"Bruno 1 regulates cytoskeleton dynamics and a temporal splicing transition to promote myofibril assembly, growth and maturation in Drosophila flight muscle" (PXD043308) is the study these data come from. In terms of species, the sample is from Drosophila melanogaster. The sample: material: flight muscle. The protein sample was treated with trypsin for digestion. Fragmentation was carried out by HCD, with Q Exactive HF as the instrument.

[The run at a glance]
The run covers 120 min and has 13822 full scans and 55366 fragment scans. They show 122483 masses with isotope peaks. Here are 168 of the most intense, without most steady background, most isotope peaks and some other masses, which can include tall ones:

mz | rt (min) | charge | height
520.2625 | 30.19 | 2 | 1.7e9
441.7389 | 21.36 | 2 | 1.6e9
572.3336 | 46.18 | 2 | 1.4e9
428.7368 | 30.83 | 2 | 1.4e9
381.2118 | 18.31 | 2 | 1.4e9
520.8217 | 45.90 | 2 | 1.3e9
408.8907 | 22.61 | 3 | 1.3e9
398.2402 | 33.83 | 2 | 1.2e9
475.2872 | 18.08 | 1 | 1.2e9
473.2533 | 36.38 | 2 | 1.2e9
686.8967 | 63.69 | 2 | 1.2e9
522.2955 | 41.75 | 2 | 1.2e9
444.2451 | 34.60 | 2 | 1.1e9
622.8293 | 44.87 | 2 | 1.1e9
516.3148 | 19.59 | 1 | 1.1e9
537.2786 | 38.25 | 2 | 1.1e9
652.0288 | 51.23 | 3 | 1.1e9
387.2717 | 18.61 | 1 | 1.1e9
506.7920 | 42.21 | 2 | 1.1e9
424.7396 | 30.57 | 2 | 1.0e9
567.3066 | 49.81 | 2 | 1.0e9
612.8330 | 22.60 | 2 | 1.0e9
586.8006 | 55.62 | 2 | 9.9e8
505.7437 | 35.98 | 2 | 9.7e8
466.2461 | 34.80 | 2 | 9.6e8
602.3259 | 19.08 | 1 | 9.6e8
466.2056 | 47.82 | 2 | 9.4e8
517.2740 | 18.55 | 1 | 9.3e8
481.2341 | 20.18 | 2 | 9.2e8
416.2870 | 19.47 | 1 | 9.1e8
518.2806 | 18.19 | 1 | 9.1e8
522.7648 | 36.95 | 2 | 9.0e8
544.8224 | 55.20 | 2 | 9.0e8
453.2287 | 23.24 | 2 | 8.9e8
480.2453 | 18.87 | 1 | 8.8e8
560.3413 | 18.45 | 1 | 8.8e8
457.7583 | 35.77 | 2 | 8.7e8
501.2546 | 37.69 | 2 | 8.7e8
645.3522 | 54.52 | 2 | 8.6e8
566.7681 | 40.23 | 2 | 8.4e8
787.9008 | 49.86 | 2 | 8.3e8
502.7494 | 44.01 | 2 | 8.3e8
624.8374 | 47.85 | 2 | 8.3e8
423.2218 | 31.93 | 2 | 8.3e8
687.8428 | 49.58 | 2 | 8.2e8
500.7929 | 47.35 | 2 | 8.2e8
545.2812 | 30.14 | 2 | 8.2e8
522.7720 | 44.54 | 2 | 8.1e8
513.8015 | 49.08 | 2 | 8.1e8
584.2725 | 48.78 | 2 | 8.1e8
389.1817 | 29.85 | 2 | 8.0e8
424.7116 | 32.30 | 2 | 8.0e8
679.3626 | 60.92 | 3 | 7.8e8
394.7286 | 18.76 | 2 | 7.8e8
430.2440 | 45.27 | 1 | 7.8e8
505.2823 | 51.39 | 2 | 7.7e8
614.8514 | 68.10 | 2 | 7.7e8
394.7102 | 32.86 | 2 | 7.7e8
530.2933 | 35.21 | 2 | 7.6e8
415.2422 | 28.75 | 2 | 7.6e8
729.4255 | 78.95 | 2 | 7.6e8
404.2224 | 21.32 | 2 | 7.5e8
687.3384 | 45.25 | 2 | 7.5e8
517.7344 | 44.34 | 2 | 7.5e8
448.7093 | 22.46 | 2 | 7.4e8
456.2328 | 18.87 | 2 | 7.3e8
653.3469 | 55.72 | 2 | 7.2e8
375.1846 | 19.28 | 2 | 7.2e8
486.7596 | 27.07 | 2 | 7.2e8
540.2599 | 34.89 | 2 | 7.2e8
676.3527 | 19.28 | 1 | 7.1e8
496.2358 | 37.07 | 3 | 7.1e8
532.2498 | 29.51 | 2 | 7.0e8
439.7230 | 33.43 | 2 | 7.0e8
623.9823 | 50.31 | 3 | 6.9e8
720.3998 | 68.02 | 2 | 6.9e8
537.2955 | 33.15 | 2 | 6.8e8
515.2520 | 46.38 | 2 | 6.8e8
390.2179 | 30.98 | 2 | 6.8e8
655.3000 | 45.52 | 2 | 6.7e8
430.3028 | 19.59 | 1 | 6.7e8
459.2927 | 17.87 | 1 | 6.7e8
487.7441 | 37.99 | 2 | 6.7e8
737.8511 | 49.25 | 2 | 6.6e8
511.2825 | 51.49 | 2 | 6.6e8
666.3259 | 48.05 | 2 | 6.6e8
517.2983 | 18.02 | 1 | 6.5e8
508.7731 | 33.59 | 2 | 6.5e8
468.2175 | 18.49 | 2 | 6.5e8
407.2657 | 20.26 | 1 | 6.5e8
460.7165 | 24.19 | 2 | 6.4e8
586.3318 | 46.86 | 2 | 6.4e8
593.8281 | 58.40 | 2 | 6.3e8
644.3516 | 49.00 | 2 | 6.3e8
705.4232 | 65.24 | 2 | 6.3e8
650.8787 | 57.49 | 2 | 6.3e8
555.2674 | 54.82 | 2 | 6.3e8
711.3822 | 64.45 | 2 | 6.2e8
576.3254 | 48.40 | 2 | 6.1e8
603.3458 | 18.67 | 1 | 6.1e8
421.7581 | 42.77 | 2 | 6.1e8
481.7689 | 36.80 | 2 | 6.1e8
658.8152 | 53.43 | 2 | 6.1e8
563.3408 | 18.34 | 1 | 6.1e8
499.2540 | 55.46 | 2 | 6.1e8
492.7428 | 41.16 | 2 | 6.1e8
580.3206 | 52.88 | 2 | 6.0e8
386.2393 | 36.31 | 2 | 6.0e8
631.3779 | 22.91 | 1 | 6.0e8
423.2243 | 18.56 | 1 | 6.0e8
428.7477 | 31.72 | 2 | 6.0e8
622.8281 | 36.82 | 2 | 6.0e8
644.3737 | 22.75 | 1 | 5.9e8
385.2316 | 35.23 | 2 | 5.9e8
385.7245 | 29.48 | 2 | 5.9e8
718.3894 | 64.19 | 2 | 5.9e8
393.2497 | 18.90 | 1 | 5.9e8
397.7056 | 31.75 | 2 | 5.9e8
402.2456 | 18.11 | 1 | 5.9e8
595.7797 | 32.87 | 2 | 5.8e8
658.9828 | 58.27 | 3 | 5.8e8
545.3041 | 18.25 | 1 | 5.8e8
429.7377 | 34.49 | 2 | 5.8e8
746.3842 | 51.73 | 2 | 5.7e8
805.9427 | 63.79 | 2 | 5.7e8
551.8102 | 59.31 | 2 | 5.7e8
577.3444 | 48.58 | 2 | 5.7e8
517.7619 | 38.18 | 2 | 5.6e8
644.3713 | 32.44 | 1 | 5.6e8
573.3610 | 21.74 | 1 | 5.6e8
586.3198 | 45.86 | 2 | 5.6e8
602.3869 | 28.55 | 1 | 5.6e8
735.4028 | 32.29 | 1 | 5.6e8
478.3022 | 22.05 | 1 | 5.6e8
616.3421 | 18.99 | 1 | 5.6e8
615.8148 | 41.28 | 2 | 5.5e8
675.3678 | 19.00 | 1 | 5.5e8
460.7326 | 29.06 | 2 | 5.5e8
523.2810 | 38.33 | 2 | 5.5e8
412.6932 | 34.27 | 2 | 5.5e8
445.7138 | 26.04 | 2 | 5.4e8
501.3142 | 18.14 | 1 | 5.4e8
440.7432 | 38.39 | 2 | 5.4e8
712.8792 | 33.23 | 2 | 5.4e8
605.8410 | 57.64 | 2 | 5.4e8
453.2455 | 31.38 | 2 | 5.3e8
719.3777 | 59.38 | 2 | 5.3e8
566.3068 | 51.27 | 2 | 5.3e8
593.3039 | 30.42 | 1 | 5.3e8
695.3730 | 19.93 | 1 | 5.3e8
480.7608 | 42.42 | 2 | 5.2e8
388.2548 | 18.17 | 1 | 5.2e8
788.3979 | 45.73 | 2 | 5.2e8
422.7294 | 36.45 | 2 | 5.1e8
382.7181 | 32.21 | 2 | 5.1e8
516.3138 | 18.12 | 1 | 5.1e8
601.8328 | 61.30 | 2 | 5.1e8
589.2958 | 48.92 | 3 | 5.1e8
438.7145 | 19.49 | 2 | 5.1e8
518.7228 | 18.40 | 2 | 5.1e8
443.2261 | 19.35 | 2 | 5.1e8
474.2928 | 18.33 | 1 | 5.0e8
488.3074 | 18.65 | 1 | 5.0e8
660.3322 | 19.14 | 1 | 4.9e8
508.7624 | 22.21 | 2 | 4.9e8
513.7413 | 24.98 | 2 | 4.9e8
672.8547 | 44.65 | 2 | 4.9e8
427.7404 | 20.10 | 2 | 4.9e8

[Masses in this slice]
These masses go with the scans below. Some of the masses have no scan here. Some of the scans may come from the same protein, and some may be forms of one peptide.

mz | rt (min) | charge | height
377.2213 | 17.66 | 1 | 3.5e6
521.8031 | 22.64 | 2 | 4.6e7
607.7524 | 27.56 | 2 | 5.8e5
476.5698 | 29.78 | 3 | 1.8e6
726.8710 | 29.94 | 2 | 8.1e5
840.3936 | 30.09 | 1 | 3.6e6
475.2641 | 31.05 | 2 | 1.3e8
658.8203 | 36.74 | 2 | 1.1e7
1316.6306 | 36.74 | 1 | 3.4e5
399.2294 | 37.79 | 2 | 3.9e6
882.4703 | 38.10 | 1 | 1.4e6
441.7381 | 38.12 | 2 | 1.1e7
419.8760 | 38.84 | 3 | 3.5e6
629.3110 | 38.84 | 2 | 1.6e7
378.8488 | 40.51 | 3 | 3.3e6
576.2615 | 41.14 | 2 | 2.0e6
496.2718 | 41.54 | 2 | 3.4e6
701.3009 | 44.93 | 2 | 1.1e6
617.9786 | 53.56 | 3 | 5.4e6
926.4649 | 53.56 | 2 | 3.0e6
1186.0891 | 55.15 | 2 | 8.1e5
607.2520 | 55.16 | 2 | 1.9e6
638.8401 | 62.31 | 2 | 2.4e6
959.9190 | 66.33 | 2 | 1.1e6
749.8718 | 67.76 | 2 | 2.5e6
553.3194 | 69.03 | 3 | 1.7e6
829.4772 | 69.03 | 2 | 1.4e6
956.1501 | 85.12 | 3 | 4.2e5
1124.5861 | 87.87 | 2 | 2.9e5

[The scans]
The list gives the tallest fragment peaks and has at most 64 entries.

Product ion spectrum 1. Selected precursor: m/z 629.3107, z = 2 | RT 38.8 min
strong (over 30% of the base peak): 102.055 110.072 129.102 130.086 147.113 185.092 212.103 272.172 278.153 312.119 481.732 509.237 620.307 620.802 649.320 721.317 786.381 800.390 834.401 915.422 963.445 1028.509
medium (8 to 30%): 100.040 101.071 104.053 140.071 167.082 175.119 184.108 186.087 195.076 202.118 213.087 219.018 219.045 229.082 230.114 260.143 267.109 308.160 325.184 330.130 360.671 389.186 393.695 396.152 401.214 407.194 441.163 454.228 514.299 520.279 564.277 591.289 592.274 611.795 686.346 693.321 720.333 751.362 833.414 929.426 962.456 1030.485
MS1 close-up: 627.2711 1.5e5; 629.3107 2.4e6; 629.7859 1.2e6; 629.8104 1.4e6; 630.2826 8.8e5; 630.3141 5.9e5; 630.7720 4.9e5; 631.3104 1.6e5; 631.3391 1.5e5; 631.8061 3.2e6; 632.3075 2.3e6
Annotated peaks: 147.113 is y1 +K; 278.153 is y2 +M; 407.194 is y3 +E; 520.279 is y4 +I; 649.320 is y5 +E; 786.381 is y6 +H; 393.695 is y6²⁺; 915.422 is y7 +E; 1028.509 is y8 +I; 230.114 is b2 +QT; 129.102 is y1-H2O; 130.086 is y1-NH3; 260.143 is y2-H2O; 389.186 is y3-H2O; 212.103 is b2-H2O; 213.087 is b2-NH3; 325.184 is b3-H2O; 454.228 is b4-H2O; 591.289 is b5-H2O; 592.274 is b5-NH3; 720.333 is b6-H2O; 721.317 is b6-NH3; 360.671 is b6-H2O²⁺; 833.414 is b7-H2O; 834.401 is b7-NH3; 962.456 is b8-H2O; 963.445 is b8-NH3; 481.732 is b8-H2O²⁺; 101.071 is a1; 202.118 is a2; 620.307 is p-H2O²⁺; 620.802 is p-NH3²⁺; 267.109 is internal EH; 396.152 is internal EHE; 509.237 is internal IEHE; 102.055 is E immonium; 104.053 is M immonium; 110.072 is H immonium
Top candidate: QTIEHEIEMK - secure, 99%

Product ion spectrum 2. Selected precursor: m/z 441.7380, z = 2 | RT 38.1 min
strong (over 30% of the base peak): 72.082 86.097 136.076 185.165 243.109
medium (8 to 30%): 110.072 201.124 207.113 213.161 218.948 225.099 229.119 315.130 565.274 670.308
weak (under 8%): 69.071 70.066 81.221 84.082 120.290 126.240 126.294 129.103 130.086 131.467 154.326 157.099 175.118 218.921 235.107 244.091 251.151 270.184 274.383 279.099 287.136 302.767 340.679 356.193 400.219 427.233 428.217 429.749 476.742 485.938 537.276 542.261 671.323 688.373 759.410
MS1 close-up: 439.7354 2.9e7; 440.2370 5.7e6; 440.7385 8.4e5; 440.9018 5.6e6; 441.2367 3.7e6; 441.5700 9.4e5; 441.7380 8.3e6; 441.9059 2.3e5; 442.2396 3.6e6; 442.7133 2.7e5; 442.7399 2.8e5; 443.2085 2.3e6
Annotated peaks: 243.109 is y2 +HS; 356.193 is y3 +I; 427.233 is y4 +A; 542.261 is y5 +D; 670.308 is y7 +GA; 213.161 is b2 +IV; 270.184 is b3 +G; 225.099 is y2-H2O; 759.410 is b8-H2O; 185.165 is a2; 129.103 is internal VG-CO; 157.099 is internal VG; 244.091 is internal GAD; 251.151 is internal IH; 315.130 is internal GADA; 72.082 is V immonium; 86.097 is L/I immonium; 110.072 is H immonium
Top candidate: IVGADAIHS - secure, 99%

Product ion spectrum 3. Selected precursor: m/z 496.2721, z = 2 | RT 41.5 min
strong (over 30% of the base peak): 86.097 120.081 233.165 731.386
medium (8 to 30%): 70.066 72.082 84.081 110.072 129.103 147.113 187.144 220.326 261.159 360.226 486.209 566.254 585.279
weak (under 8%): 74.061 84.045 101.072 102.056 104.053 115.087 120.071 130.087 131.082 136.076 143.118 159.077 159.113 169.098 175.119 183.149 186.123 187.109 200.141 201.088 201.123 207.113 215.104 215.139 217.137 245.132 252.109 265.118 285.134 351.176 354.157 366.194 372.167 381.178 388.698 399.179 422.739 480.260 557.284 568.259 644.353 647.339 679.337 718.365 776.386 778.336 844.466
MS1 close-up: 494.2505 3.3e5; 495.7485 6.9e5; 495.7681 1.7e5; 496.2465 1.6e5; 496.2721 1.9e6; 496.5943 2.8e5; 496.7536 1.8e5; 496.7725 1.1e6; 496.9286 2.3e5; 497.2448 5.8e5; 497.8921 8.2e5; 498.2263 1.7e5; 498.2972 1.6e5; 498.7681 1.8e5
Annotated peaks: 147.113 is y1 +K; 360.226 is y3 +NV; 644.353 is y5 +FH; 731.386 is y6 +S; 366.194 is y6²⁺; 844.466 is y7 +L; 422.739 is y7²⁺; 261.159 is b2 +FL; 129.103 is y1-H2O; 130.087 is y1-NH3; 480.260 is y4-NH3; 233.165 is a2; 201.123 is internal LS; 252.109 is internal HN; 285.134 is internal FH; 351.176 is internal HNV; 354.157 is internal SFH-H2O; 372.167 is internal SFH; 399.179 is internal FHN; 486.209 is internal SFHN; 72.082 is V immonium; 84.081 is K-NH3 immonium; 86.097 is L/I immonium; 110.072 is H immonium; 120.081 is F immonium
Top candidate: FLSFHNVK - probable, 95%

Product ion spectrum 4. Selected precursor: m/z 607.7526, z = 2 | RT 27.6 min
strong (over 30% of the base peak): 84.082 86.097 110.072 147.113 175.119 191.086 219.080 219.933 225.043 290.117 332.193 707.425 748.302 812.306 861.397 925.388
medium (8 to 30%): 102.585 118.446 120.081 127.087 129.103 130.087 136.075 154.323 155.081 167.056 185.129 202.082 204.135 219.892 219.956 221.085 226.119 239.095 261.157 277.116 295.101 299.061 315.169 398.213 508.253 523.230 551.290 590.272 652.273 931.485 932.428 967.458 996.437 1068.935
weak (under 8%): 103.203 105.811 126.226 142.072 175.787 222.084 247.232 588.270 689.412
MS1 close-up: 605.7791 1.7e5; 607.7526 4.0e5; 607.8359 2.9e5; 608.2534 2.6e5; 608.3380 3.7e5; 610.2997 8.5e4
Annotated peaks: 175.119 is y1 +R; 523.230 is y5; 652.273 is y6 +E; 812.306 is y7 +C[+57.0215]; 925.388 is y8 +L; 219.080 is b2 +M[+15.9949]A; 290.117 is b3 +A; 588.270 is y6-CH4SO; 748.302 is y7-CH4SO; 932.428 is y9-CH4SO; 155.081 is b2-CH4SO; 226.119 is b3-CH4SO; 191.086 is a2; 86.097 is L/I immonium
Top candidate: M[+15.9949]AALC[+57.0215]EGM[+15.9949]SGR - secure, 99%

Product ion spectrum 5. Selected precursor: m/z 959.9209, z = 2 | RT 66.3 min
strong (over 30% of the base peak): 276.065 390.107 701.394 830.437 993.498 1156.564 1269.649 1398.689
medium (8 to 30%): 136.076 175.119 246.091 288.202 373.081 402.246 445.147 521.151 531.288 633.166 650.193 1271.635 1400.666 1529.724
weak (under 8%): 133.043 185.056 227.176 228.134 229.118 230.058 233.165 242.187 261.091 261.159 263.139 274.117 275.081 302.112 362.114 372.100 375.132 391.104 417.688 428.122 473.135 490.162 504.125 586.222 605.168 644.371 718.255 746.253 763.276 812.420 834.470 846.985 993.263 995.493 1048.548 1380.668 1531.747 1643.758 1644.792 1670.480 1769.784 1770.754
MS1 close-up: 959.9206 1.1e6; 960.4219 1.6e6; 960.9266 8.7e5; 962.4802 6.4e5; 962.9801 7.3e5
Annotated peaks: 175.119 is y1 +R; 288.202 is y2 +L; 402.246 is y3 +N; 531.288 is y4 +E; 644.371 is y5 +L; 701.394 is y6 +G; 830.437 is y7 +E; 993.498 is y8 +Y; 1156.564 is y9 +Y; 1269.649 is y10 +L; 1398.689 is y11 +E; 1529.724 is y12 +M; 1643.758 is y13 +N; 276.065 is b2 +C[+57.0215]D; 390.107 is b3 +N; 521.151 is b4 +M; 650.193 is b5 +E; 763.276 is b6 +L; 812.420 is y7-H2O; 1380.668 is y11-H2O; 372.100 is b3-H2O; 373.081 is b3-NH3; 504.125 is b4-NH3; 633.166 is b5-NH3; 746.253 is b6-NH3; 133.043 is a1; 362.114 is a3; 228.134 is internal NL; 246.091 is internal NM; 261.091 is internal ME; 375.132 is internal NME; 490.162 is internal DNME; 136.076 is Y immonium
Top candidate: C[+57.0215]DNMELYYEGLENLR - secure, 99%

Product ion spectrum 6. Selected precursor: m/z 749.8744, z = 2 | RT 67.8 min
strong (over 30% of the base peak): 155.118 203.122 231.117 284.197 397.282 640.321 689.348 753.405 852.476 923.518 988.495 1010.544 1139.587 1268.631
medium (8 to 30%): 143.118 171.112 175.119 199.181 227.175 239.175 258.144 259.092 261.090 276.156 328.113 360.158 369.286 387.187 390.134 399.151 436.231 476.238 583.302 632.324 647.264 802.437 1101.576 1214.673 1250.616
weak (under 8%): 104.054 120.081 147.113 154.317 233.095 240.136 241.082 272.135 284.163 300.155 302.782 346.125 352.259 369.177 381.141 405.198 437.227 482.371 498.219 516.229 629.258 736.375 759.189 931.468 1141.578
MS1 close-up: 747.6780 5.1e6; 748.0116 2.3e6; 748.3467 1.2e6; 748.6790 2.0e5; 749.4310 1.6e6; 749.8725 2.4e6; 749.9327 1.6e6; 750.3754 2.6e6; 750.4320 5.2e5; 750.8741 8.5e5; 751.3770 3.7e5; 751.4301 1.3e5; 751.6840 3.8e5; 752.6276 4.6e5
Annotated peaks: 175.119 is y1 +R; 436.231 is y3 +FN; 583.302 is y4 +F; 640.321 is y5 +G; 753.405 is y6 +L; 852.476 is y7 +V; 923.518 is y8 +A; 1010.544 is y9 +S; 1139.587 is y10 +E; 1268.631 is y11 +E; 231.117 is b2 +VM; 360.158 is b3 +E; 272.135 is y2-NH3; 736.375 is y6-NH3; 1250.616 is y11-H2O; 629.258 is b6-H2O; 203.122 is a2; 233.095 is internal ME-CO; 240.136 is internal SAV-H2O; 241.082 is internal EE-H2O; 258.144 is internal SAV; 259.092 is internal EE; 261.090 is internal ME; 328.113 is internal EES-H2O; 346.125 is internal EES; 387.187 is internal ESAV; 390.134 is internal MEE; 104.054 is M immonium; 120.081 is F immonium
Top candidate: VMEESAVLGFFNR - secure, 99%
Apparently also in the isolation window: GIILIGEIGGVAEEK [z=2] - 147.113 is y1; 171.112 is b2; 276.156 is y2; 284.197 is b3; 397.282 is b4; 405.198 is y3; 476.238 is y4; 632.324 is y6; 689.348 is y7; 802.437 is y8; 988.495 is y10; 1101.576 is y11

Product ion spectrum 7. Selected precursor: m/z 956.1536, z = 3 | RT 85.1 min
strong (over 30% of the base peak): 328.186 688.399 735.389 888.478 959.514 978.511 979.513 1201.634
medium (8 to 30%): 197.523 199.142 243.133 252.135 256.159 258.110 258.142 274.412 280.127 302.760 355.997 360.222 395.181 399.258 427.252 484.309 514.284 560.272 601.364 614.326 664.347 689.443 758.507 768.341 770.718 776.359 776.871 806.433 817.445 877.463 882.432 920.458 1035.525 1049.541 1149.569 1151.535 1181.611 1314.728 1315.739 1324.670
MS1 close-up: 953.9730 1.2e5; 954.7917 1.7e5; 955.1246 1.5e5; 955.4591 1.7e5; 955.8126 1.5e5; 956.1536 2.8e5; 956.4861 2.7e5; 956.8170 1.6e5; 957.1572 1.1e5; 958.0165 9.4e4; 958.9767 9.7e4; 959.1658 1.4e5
Annotated peaks: nothing assigned
Top candidate: unassigned

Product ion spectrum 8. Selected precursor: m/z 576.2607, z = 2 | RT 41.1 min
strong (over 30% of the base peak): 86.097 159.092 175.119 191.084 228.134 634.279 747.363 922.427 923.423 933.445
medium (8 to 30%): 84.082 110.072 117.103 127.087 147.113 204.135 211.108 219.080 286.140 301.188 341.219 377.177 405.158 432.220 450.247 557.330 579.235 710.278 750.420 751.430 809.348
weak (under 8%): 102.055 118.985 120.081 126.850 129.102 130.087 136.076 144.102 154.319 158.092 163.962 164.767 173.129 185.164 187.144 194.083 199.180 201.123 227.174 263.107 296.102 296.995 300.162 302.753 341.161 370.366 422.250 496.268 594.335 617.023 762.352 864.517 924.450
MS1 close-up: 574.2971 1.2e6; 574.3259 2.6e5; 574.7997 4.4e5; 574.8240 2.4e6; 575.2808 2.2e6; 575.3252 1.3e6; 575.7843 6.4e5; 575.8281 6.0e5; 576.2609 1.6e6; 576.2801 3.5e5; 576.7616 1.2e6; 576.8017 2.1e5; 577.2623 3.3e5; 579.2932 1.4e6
Annotated peaks: 175.119 is y1 +R; 432.220 is y3 +QE; 634.279 is y5 +SD; 747.363 is y6 +L; 933.445 is y7 +W; 219.080 is b2 +M[+15.9949]A; 405.158 is b3 +W; 158.092 is y1-NH3; 341.161 is b3-CH4SO; 191.084 is a2; 173.129 is internal LS-CO; 201.123 is internal LS; 86.097 is L/I immonium; 102.055 is E immonium; 159.092 is W immonium
Top candidate: M[+15.9949]AWLSDQER - secure, 99%

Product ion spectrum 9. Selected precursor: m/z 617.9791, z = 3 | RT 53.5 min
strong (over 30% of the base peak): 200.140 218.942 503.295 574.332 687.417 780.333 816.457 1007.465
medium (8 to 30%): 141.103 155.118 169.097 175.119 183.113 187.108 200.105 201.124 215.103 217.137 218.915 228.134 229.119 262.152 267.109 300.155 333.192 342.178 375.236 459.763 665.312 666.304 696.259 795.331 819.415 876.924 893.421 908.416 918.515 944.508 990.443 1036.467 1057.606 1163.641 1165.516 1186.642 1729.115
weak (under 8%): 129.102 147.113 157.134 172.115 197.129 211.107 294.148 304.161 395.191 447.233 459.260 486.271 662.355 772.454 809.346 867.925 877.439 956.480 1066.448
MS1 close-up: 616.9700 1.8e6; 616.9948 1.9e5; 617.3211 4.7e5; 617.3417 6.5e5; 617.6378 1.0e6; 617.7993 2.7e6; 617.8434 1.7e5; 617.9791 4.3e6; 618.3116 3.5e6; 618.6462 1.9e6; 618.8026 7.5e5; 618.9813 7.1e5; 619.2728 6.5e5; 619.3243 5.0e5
Annotated peaks: 175.119 is y1 +R; 262.152 is y2 +S; 375.236 is y3 +I; 503.295 is y4 +Q; 574.332 is y5 +A; 687.417 is y6 +L; 816.457 is y7 +E; 944.508 is y8 +Q; 1057.606 is y9 +L; 1186.642 is y10 +E; 662.355 is y11²⁺ +H; 819.415 is y14²⁺ +GQE; 876.924 is y15²⁺ +D; 215.103 is b2 +VD; 795.331 is b7; 908.416 is b8 +L; 1036.467 is b9 +Q; 1165.516 is b10 +E; 486.271 is y4-NH3; 867.925 is y15-H2O²⁺; 187.108 is a2; 183.113 is internal IS-H2O; 200.105 is internal AQ; 201.124 is internal IS; 267.109 is internal EH
Top candidate: VDGQEHELQELAQISR - secure, 99%

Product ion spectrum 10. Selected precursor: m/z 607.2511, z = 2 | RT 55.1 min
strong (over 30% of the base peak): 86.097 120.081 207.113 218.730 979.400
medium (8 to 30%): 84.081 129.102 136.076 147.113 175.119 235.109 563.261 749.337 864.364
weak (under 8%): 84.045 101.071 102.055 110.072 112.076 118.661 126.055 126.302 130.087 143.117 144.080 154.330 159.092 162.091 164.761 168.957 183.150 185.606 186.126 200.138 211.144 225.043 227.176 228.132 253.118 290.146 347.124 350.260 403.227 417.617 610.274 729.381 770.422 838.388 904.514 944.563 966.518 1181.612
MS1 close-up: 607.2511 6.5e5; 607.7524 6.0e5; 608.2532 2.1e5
Annotated peaks: 175.119 is y1 +R; 290.146 is y2 +D; 403.227 is y3 +L; 563.261 is y4 +C[+57.0215]; 749.337 is y5 +W; 864.364 is y6 +D; 979.400 is y7 +D; 235.109 is b2 +SF; 207.113 is a2; 86.097 is L/I immonium; 120.081 is F immonium; 159.092 is W immonium
Top candidate: SFDDWC[+57.0215]LDR - secure, 99%

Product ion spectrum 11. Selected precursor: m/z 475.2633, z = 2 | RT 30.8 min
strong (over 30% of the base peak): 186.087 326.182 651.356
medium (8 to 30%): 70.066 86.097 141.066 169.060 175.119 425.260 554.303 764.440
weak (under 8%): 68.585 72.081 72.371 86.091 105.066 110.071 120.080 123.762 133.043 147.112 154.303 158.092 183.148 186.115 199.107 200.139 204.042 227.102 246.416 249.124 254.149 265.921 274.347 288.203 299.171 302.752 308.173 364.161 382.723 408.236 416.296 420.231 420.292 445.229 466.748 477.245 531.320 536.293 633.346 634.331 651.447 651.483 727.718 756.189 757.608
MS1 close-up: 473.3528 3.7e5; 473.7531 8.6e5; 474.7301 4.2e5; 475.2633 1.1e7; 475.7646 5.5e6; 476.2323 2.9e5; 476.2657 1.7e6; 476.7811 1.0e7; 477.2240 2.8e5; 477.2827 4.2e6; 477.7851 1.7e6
Annotated peaks: nothing assigned
Top candidate: unknown

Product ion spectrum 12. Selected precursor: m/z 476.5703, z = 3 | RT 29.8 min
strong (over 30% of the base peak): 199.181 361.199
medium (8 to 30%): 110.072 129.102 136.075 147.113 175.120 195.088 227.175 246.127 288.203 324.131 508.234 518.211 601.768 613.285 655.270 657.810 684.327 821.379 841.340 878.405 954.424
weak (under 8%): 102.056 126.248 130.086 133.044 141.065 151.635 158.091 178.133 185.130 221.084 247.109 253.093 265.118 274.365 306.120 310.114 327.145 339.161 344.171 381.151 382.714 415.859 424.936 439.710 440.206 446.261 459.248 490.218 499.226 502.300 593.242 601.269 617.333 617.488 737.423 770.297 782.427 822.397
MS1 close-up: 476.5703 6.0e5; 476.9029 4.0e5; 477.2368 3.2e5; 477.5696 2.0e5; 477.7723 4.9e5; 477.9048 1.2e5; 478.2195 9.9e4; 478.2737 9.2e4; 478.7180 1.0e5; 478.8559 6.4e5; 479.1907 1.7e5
Annotated peaks: 175.120 is y1 +R; 361.199 is y2 +W; 613.285 is y4 +HD; 684.327 is y5 +A; 821.379 is y6 +H; 878.405 is y7 +G; 439.710 is y7²⁺; 508.234 is y8²⁺ +H; 601.269 is y10²⁺ +AD; 657.810 is y11²⁺ +L; 227.175 is b2 +IL; 158.091 is y1-NH3; 344.171 is y2-NH3; 499.226 is y8-H2O²⁺; 199.181 is a2; 185.130 is internal LA; 195.088 is internal HG; 253.093 is internal DH; 310.114 is internal DHG; 324.131 is internal ADH; 381.151 is internal ADHG; 110.072 is H immonium; 601.768 is y10²⁺ 13C
Top candidate: ILADHGHAHDWR - secure, 99%

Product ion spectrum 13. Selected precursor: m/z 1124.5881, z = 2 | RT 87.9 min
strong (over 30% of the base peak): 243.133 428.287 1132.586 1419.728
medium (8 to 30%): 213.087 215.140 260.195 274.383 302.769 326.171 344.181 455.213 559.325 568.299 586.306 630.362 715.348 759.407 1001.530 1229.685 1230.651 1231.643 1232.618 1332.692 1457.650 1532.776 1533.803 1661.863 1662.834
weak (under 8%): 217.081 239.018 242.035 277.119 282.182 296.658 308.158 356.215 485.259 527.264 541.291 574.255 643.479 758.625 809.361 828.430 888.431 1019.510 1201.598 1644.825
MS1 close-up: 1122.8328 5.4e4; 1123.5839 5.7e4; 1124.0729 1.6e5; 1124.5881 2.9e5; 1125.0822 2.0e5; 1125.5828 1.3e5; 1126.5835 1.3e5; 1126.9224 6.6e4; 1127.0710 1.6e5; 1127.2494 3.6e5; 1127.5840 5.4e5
Annotated peaks: 260.195 is y2 +LK; 428.287 is y4 +PA; 559.325 is y5 +M; 630.362 is y6 +A; 759.407 is y7 +E; 1001.530 is y9 +LE; 1132.586 is y10 +M; 1231.643 is y11 +V; 1332.692 is y12 +T; 1419.728 is y13 +S; 1532.776 is y14 +L; 1661.863 is y15 +E; 344.181 is b3 +ETL; 586.306 is b5 +EL; 715.348 is b6 +E; 828.430 is b7 +L; 1644.825 is y15-NH3; 213.087 is b2-H2O; 326.171 is b3-H2O; 455.213 is b4-H2O; 568.299 is b5-H2O; 215.140 is internal TL; 243.133 is internal LE; 282.182 is internal PAL; 356.215 is internal LEL; 485.259 is internal LELE
Top candidate: ETLELELSTVMLEEAMPALK isolated at M+1 - secure, 99%

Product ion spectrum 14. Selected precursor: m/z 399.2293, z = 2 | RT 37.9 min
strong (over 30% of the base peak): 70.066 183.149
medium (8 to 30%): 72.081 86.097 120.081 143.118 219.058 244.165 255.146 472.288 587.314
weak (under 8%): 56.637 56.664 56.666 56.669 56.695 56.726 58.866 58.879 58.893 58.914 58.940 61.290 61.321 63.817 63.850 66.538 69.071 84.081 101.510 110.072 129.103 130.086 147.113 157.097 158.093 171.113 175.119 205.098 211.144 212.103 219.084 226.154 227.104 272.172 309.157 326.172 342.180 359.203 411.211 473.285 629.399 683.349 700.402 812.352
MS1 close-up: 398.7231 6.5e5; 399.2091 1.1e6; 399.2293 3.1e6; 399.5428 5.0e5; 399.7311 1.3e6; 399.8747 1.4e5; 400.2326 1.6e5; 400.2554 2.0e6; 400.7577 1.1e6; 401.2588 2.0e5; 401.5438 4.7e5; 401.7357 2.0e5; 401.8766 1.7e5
Annotated peaks: 175.119 is y1 +R; 272.172 is y2 +P; 359.203 is y3 +S; 472.288 is y4 +L; 587.314 is y5 +D; 700.402 is y6 +I; 211.144 is b2 +PI; 326.172 is b3 +D; 158.093 is y1-NH3; 255.146 is y2-NH3; 342.180 is y3-NH3; 183.149 is a2; 70.066 is P immonium; 86.097 is L/I immonium
Top candidate: PIDLSPR - secure, 99%

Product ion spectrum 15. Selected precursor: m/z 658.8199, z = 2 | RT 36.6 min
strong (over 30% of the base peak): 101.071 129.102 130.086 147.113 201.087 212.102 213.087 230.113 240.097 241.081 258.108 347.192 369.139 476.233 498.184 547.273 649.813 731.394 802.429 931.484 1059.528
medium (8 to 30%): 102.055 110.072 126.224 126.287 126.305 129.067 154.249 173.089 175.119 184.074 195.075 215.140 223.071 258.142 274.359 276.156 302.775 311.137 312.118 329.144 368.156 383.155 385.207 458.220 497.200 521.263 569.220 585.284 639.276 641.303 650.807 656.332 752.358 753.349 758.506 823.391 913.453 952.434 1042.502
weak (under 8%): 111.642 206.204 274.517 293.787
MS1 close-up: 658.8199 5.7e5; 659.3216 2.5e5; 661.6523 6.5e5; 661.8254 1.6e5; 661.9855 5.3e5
Annotated peaks: 147.113 is y1 +K; 276.156 is y2 +E; 347.192 is y3 +A; 476.233 is y4 +E; 547.273 is y5 +A; 731.394 is y7 +AL; 802.429 is y8 +A; 931.484 is y9 +E; 1059.528 is y10 +Q; 258.108 is b2 +QE; 129.102 is y1-H2O; 130.086 is y1-NH3; 258.142 is y2-H2O; 458.220 is y4-H2O; 913.453 is y9-H2O; 1042.502 is y10-NH3; 521.263 is y10-H2O²⁺; 240.097 is b2-H2O; 241.081 is b2-NH3; 368.156 is b3-H2O; 369.139 is b3-NH3; 497.200 is b4-H2O; 498.184 is b4-NH3; 569.220 is b5-NH3; 639.276 is b6-H2O; 752.358 is b7-H2O; 753.349 is b7-NH3; 823.391 is b8-H2O; 952.434 is b9-H2O; 101.071 is a1; 230.113 is a2; 649.813 is p-H2O²⁺; 201.087 is internal EA; 311.137 is internal QEA-H2O; 329.144 is internal QEA; 385.207 is internal EAAL; 102.055 is E immonium
Top candidate: QEQEAALAEAEK - secure, 99%

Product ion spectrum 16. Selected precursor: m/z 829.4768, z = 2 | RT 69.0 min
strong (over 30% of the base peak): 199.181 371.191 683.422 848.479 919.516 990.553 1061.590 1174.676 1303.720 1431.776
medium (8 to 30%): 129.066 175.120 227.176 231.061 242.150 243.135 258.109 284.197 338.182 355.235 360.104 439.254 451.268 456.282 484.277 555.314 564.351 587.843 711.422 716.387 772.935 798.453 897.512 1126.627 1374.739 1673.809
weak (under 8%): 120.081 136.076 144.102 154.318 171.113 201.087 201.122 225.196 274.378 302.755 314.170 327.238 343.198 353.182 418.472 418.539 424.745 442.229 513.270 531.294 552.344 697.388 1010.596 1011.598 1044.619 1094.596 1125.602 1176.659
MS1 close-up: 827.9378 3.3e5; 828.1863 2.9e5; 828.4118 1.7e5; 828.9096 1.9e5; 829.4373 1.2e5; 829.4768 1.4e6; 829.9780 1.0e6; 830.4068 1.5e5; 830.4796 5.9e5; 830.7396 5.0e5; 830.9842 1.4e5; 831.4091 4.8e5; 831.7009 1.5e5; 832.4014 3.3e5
Annotated peaks: 175.120 is y1 +R; 338.182 is y2 +Y; 451.268 is y3 +L; 564.351 is y4 +I; 711.422 is y5 +F; 848.479 is y6 +H; 919.516 is y7 +A; 990.553 is y8 +A; 1061.590 is y9 +A; 531.294 is y9²⁺; 1174.676 is y10 +L; 587.843 is y10²⁺; 1303.720 is y11 +E; 1431.776 is y13 +GA; 716.387 is y13²⁺; 772.935 is y14²⁺ +L; 227.176 is b2 +IL; 284.197 is b3 +G; 355.235 is b4 +A; 484.277 is b5 +E; 1094.596 is b11; 199.181 is a2; 327.238 is a4; 456.282 is a5; 129.066 is internal GA; 171.113 is internal LG; 201.087 is internal AE; 242.150 is internal LGA; 243.135 is internal EL; 258.109 is internal GAE; 314.170 is internal AEL; 371.191 is internal LGAE; 120.081 is F immonium; 136.076 is Y immonium
Top candidate: ILGAELAAAHFILYR - secure, 99%

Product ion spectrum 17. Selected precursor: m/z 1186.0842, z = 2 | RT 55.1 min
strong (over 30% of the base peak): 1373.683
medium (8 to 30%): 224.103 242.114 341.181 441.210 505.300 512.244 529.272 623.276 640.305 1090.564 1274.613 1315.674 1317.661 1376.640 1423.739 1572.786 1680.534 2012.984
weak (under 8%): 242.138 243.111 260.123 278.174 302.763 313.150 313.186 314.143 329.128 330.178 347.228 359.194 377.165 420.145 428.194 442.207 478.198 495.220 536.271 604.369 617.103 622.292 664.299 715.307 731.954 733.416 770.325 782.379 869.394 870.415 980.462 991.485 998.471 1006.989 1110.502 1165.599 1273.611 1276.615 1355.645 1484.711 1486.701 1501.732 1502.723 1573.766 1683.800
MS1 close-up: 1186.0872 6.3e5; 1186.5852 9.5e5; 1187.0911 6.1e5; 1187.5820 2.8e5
Annotated peaks: 347.228 is y3 +TVK; 505.300 is y5 +SA; 604.369 is y6 +V; 733.416 is y7 +E; 991.485 is y9 +EE; 1090.564 is y10 +V; 1276.615 is y12 +GE; 1373.683 is y13 +P; 1501.732 is y14 +Q; 1572.786 is y15 +A; 2012.984 is y19; 1006.989 is y19²⁺; 260.123 is b3 +AST; 359.194 is b4 +V; 870.415 is b9; 998.471 is b10 +Q; 1355.645 is y13-H2O; 1484.711 is y14-NH3; 1683.800 is y16-NH3; 242.114 is b3-H2O; 341.181 is b4-H2O; 782.379 is b8-NH3; 980.462 is b10-H2O; 243.111 is internal NQ; 313.150 is internal PTN; 314.143 is internal NQA; 441.210 is internal PTNQ; 442.207 is internal NQAQ; 512.244 is internal PTNQA; 640.305 is internal PTNQAQ; 1502.723 is y14 13C
Top candidate: ASTVPTNQAQPGEVEEEVSATVK - secure, 99%

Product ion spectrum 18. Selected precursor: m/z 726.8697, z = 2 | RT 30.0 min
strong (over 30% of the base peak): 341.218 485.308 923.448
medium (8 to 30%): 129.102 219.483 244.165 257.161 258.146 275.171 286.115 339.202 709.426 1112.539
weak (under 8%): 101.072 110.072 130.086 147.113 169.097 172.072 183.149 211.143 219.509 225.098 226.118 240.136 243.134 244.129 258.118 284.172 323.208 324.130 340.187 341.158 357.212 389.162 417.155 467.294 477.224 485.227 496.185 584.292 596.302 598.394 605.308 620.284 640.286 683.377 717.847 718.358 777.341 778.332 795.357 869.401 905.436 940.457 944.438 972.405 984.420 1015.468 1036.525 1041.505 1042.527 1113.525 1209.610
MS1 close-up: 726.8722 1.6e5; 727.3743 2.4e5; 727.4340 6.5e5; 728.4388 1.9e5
Annotated peaks: 147.113 is y1 +K; 244.165 is y2 +P; 341.218 is y3 +P; 683.377 is y7; 1209.610 is y12; 605.308 is y12²⁺; 244.129 is b2 +KD; 129.102 is y1-H2O; 130.086 is y1-NH3; 323.208 is y3-H2O; 923.448 is y9-NH3; 596.302 is y12-H2O²⁺; 226.118 is b2-H2O; 718.358 is p-NH3²⁺; 240.136 is internal AAP; 101.072 is Q immonium
Top candidate: KDPATQEAEAAPPK - secure, 99%

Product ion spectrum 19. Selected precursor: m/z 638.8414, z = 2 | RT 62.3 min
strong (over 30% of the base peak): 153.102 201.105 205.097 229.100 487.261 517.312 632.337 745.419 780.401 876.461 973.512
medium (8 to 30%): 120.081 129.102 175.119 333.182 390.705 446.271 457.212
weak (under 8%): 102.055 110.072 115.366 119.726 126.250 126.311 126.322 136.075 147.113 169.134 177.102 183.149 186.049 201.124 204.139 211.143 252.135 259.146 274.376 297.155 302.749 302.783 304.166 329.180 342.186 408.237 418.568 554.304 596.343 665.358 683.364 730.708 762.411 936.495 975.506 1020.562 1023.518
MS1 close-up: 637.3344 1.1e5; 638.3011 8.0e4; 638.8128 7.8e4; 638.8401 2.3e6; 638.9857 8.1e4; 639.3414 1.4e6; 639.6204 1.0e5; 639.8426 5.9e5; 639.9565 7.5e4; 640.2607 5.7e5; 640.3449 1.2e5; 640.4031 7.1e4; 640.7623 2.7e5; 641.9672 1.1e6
Annotated peaks: 175.119 is y1 +R; 446.271 is y4 +GTI; 517.312 is y5 +A; 632.337 is y6 +D; 745.419 is y7 +L; 876.461 is y8 +M; 973.512 is y9 +P; 487.261 is y9²⁺; 205.097 is b2 +FG; 304.166 is b3 +V; 177.102 is a2; 201.105 is internal PM-CO; 229.100 is internal PM; 342.186 is internal PML; 457.212 is internal PMLD; 120.081 is F immonium
Top candidate: FGVPMLDAGTIR - secure, 99%

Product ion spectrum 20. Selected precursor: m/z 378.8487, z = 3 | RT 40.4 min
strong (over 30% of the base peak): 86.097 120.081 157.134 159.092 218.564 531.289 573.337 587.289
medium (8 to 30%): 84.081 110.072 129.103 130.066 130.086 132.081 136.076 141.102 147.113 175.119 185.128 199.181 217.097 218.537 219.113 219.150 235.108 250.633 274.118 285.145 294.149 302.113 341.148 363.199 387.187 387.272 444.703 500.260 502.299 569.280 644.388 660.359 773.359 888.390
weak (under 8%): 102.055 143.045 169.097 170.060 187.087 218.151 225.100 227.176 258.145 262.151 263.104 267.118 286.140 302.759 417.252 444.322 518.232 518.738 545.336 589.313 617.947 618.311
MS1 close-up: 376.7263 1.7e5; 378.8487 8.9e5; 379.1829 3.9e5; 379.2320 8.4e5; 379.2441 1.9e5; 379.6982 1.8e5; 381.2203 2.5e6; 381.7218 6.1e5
Annotated peaks: 175.119 is y1 +R; 262.151 is y2 +S; 363.199 is y3 +T; 500.260 is y4 +H; 250.633 is y4²⁺; 587.289 is y5 +S; 294.149 is y5²⁺; 773.359 is y6 +W; 387.187 is y6²⁺; 888.390 is y7 +D; 444.703 is y7²⁺; 518.232 is y8²⁺ +F; 569.280 is y5-H2O; 285.145 is y5-H2O²⁺; 219.150 is a2; 110.072 is H immonium; 120.081 is F immonium; 159.092 is W immonium; 518.738 is y8²⁺ 13C
Top candidate: VFDWSHTSR - secure, 99%

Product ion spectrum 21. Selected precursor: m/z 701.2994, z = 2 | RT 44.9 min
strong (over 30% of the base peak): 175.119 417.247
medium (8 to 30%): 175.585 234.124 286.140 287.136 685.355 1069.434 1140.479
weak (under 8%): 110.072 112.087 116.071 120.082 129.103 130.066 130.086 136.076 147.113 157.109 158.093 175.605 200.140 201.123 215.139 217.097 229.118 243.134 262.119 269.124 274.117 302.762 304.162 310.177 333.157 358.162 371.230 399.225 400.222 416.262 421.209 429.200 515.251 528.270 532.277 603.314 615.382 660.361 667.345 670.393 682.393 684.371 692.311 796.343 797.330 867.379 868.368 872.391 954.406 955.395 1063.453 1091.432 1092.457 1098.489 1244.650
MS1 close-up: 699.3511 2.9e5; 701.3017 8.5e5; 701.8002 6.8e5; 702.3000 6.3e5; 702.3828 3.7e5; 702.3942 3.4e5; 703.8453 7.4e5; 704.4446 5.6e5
Annotated peaks: nothing assigned
Top candidate: not identified

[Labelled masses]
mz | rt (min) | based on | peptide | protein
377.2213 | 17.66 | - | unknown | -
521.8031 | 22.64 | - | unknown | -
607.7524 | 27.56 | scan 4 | M[+15.9949]AALC[+57.0215]EGM[+15.9949]SGR | bor
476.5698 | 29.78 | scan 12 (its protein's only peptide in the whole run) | ILADHGHAHDWR | AT03632p (Q8T4C9) (rests on one peptide)
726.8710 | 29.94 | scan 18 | KDPATQEAEAAPPK | Srlp
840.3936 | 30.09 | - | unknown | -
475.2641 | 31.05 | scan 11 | unknown | -
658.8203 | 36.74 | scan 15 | QEQEAALAEAEK | Srlp
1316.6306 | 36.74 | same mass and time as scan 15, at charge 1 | QEQEAALAEAEK | Srlp
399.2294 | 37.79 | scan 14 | PIDLSPR | Dmac2
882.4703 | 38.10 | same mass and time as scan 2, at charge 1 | IVGADAIHS | Dmac2
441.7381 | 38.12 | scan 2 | IVGADAIHS | Dmac2
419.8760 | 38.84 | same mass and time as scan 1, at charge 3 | QTIEHEIEMK | bor
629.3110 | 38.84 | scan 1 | QTIEHEIEMK | bor
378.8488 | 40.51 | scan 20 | VFDWSHTSR | bor
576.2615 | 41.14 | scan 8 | M[+15.9949]AWLSDQER | bor
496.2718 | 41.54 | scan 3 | FLSFHNVK | Dmac2
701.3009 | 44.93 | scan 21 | unknown | -
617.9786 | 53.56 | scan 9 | VDGQEHELQELAQISR | mRRF1
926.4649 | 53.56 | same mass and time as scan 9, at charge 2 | VDGQEHELQELAQISR | mRRF1
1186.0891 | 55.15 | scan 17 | ASTVPTNQAQPGEVEEEVSATVK | Dmac2
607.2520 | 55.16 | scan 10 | SFDDWC[+57.0215]LDR | Dmac2
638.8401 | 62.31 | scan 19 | FGVPMLDAGTIR | Srlp
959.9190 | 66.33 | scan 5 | C[+57.0215]DNMELYYEGLENLR | Dmac2
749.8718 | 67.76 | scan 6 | VMEESAVLGFFNR | Srlp
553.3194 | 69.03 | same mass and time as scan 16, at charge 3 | ILGAELAAAHFILYR | Dmac2
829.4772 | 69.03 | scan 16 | ILGAELAAAHFILYR | Dmac2
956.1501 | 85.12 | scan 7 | unknown | -
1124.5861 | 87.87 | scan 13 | ETLELELSTVMLEEAMPALK isolated at M+1 | Dmac2

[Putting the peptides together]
- Scans 1, 4, 8 and 20: 4 peptides of ATPase family AAA domain-containing protein 3A homolog (bor, Q9VEX6). These scans cover residues 178-187, 401-409, 524-534 and 575-583 of its 604 residues.
- Scans 2, 3, 5, 10, 13, 14, 16 and 17: 8 peptides of Distal membrane arm assembly component 2 (Dmac2, Q9VPC1). These scans cover residues 20-42, 91-97, 124-138, 176-190, 197-213 and 256-284 of its 284 residues.
- Scans 6, 15, 18 and 19: 4 peptides of LP03547p (Srlp, Q9VG69). These scans cover residues 34-47, 167-179, 181-192 and 333-344 of its 378 residues.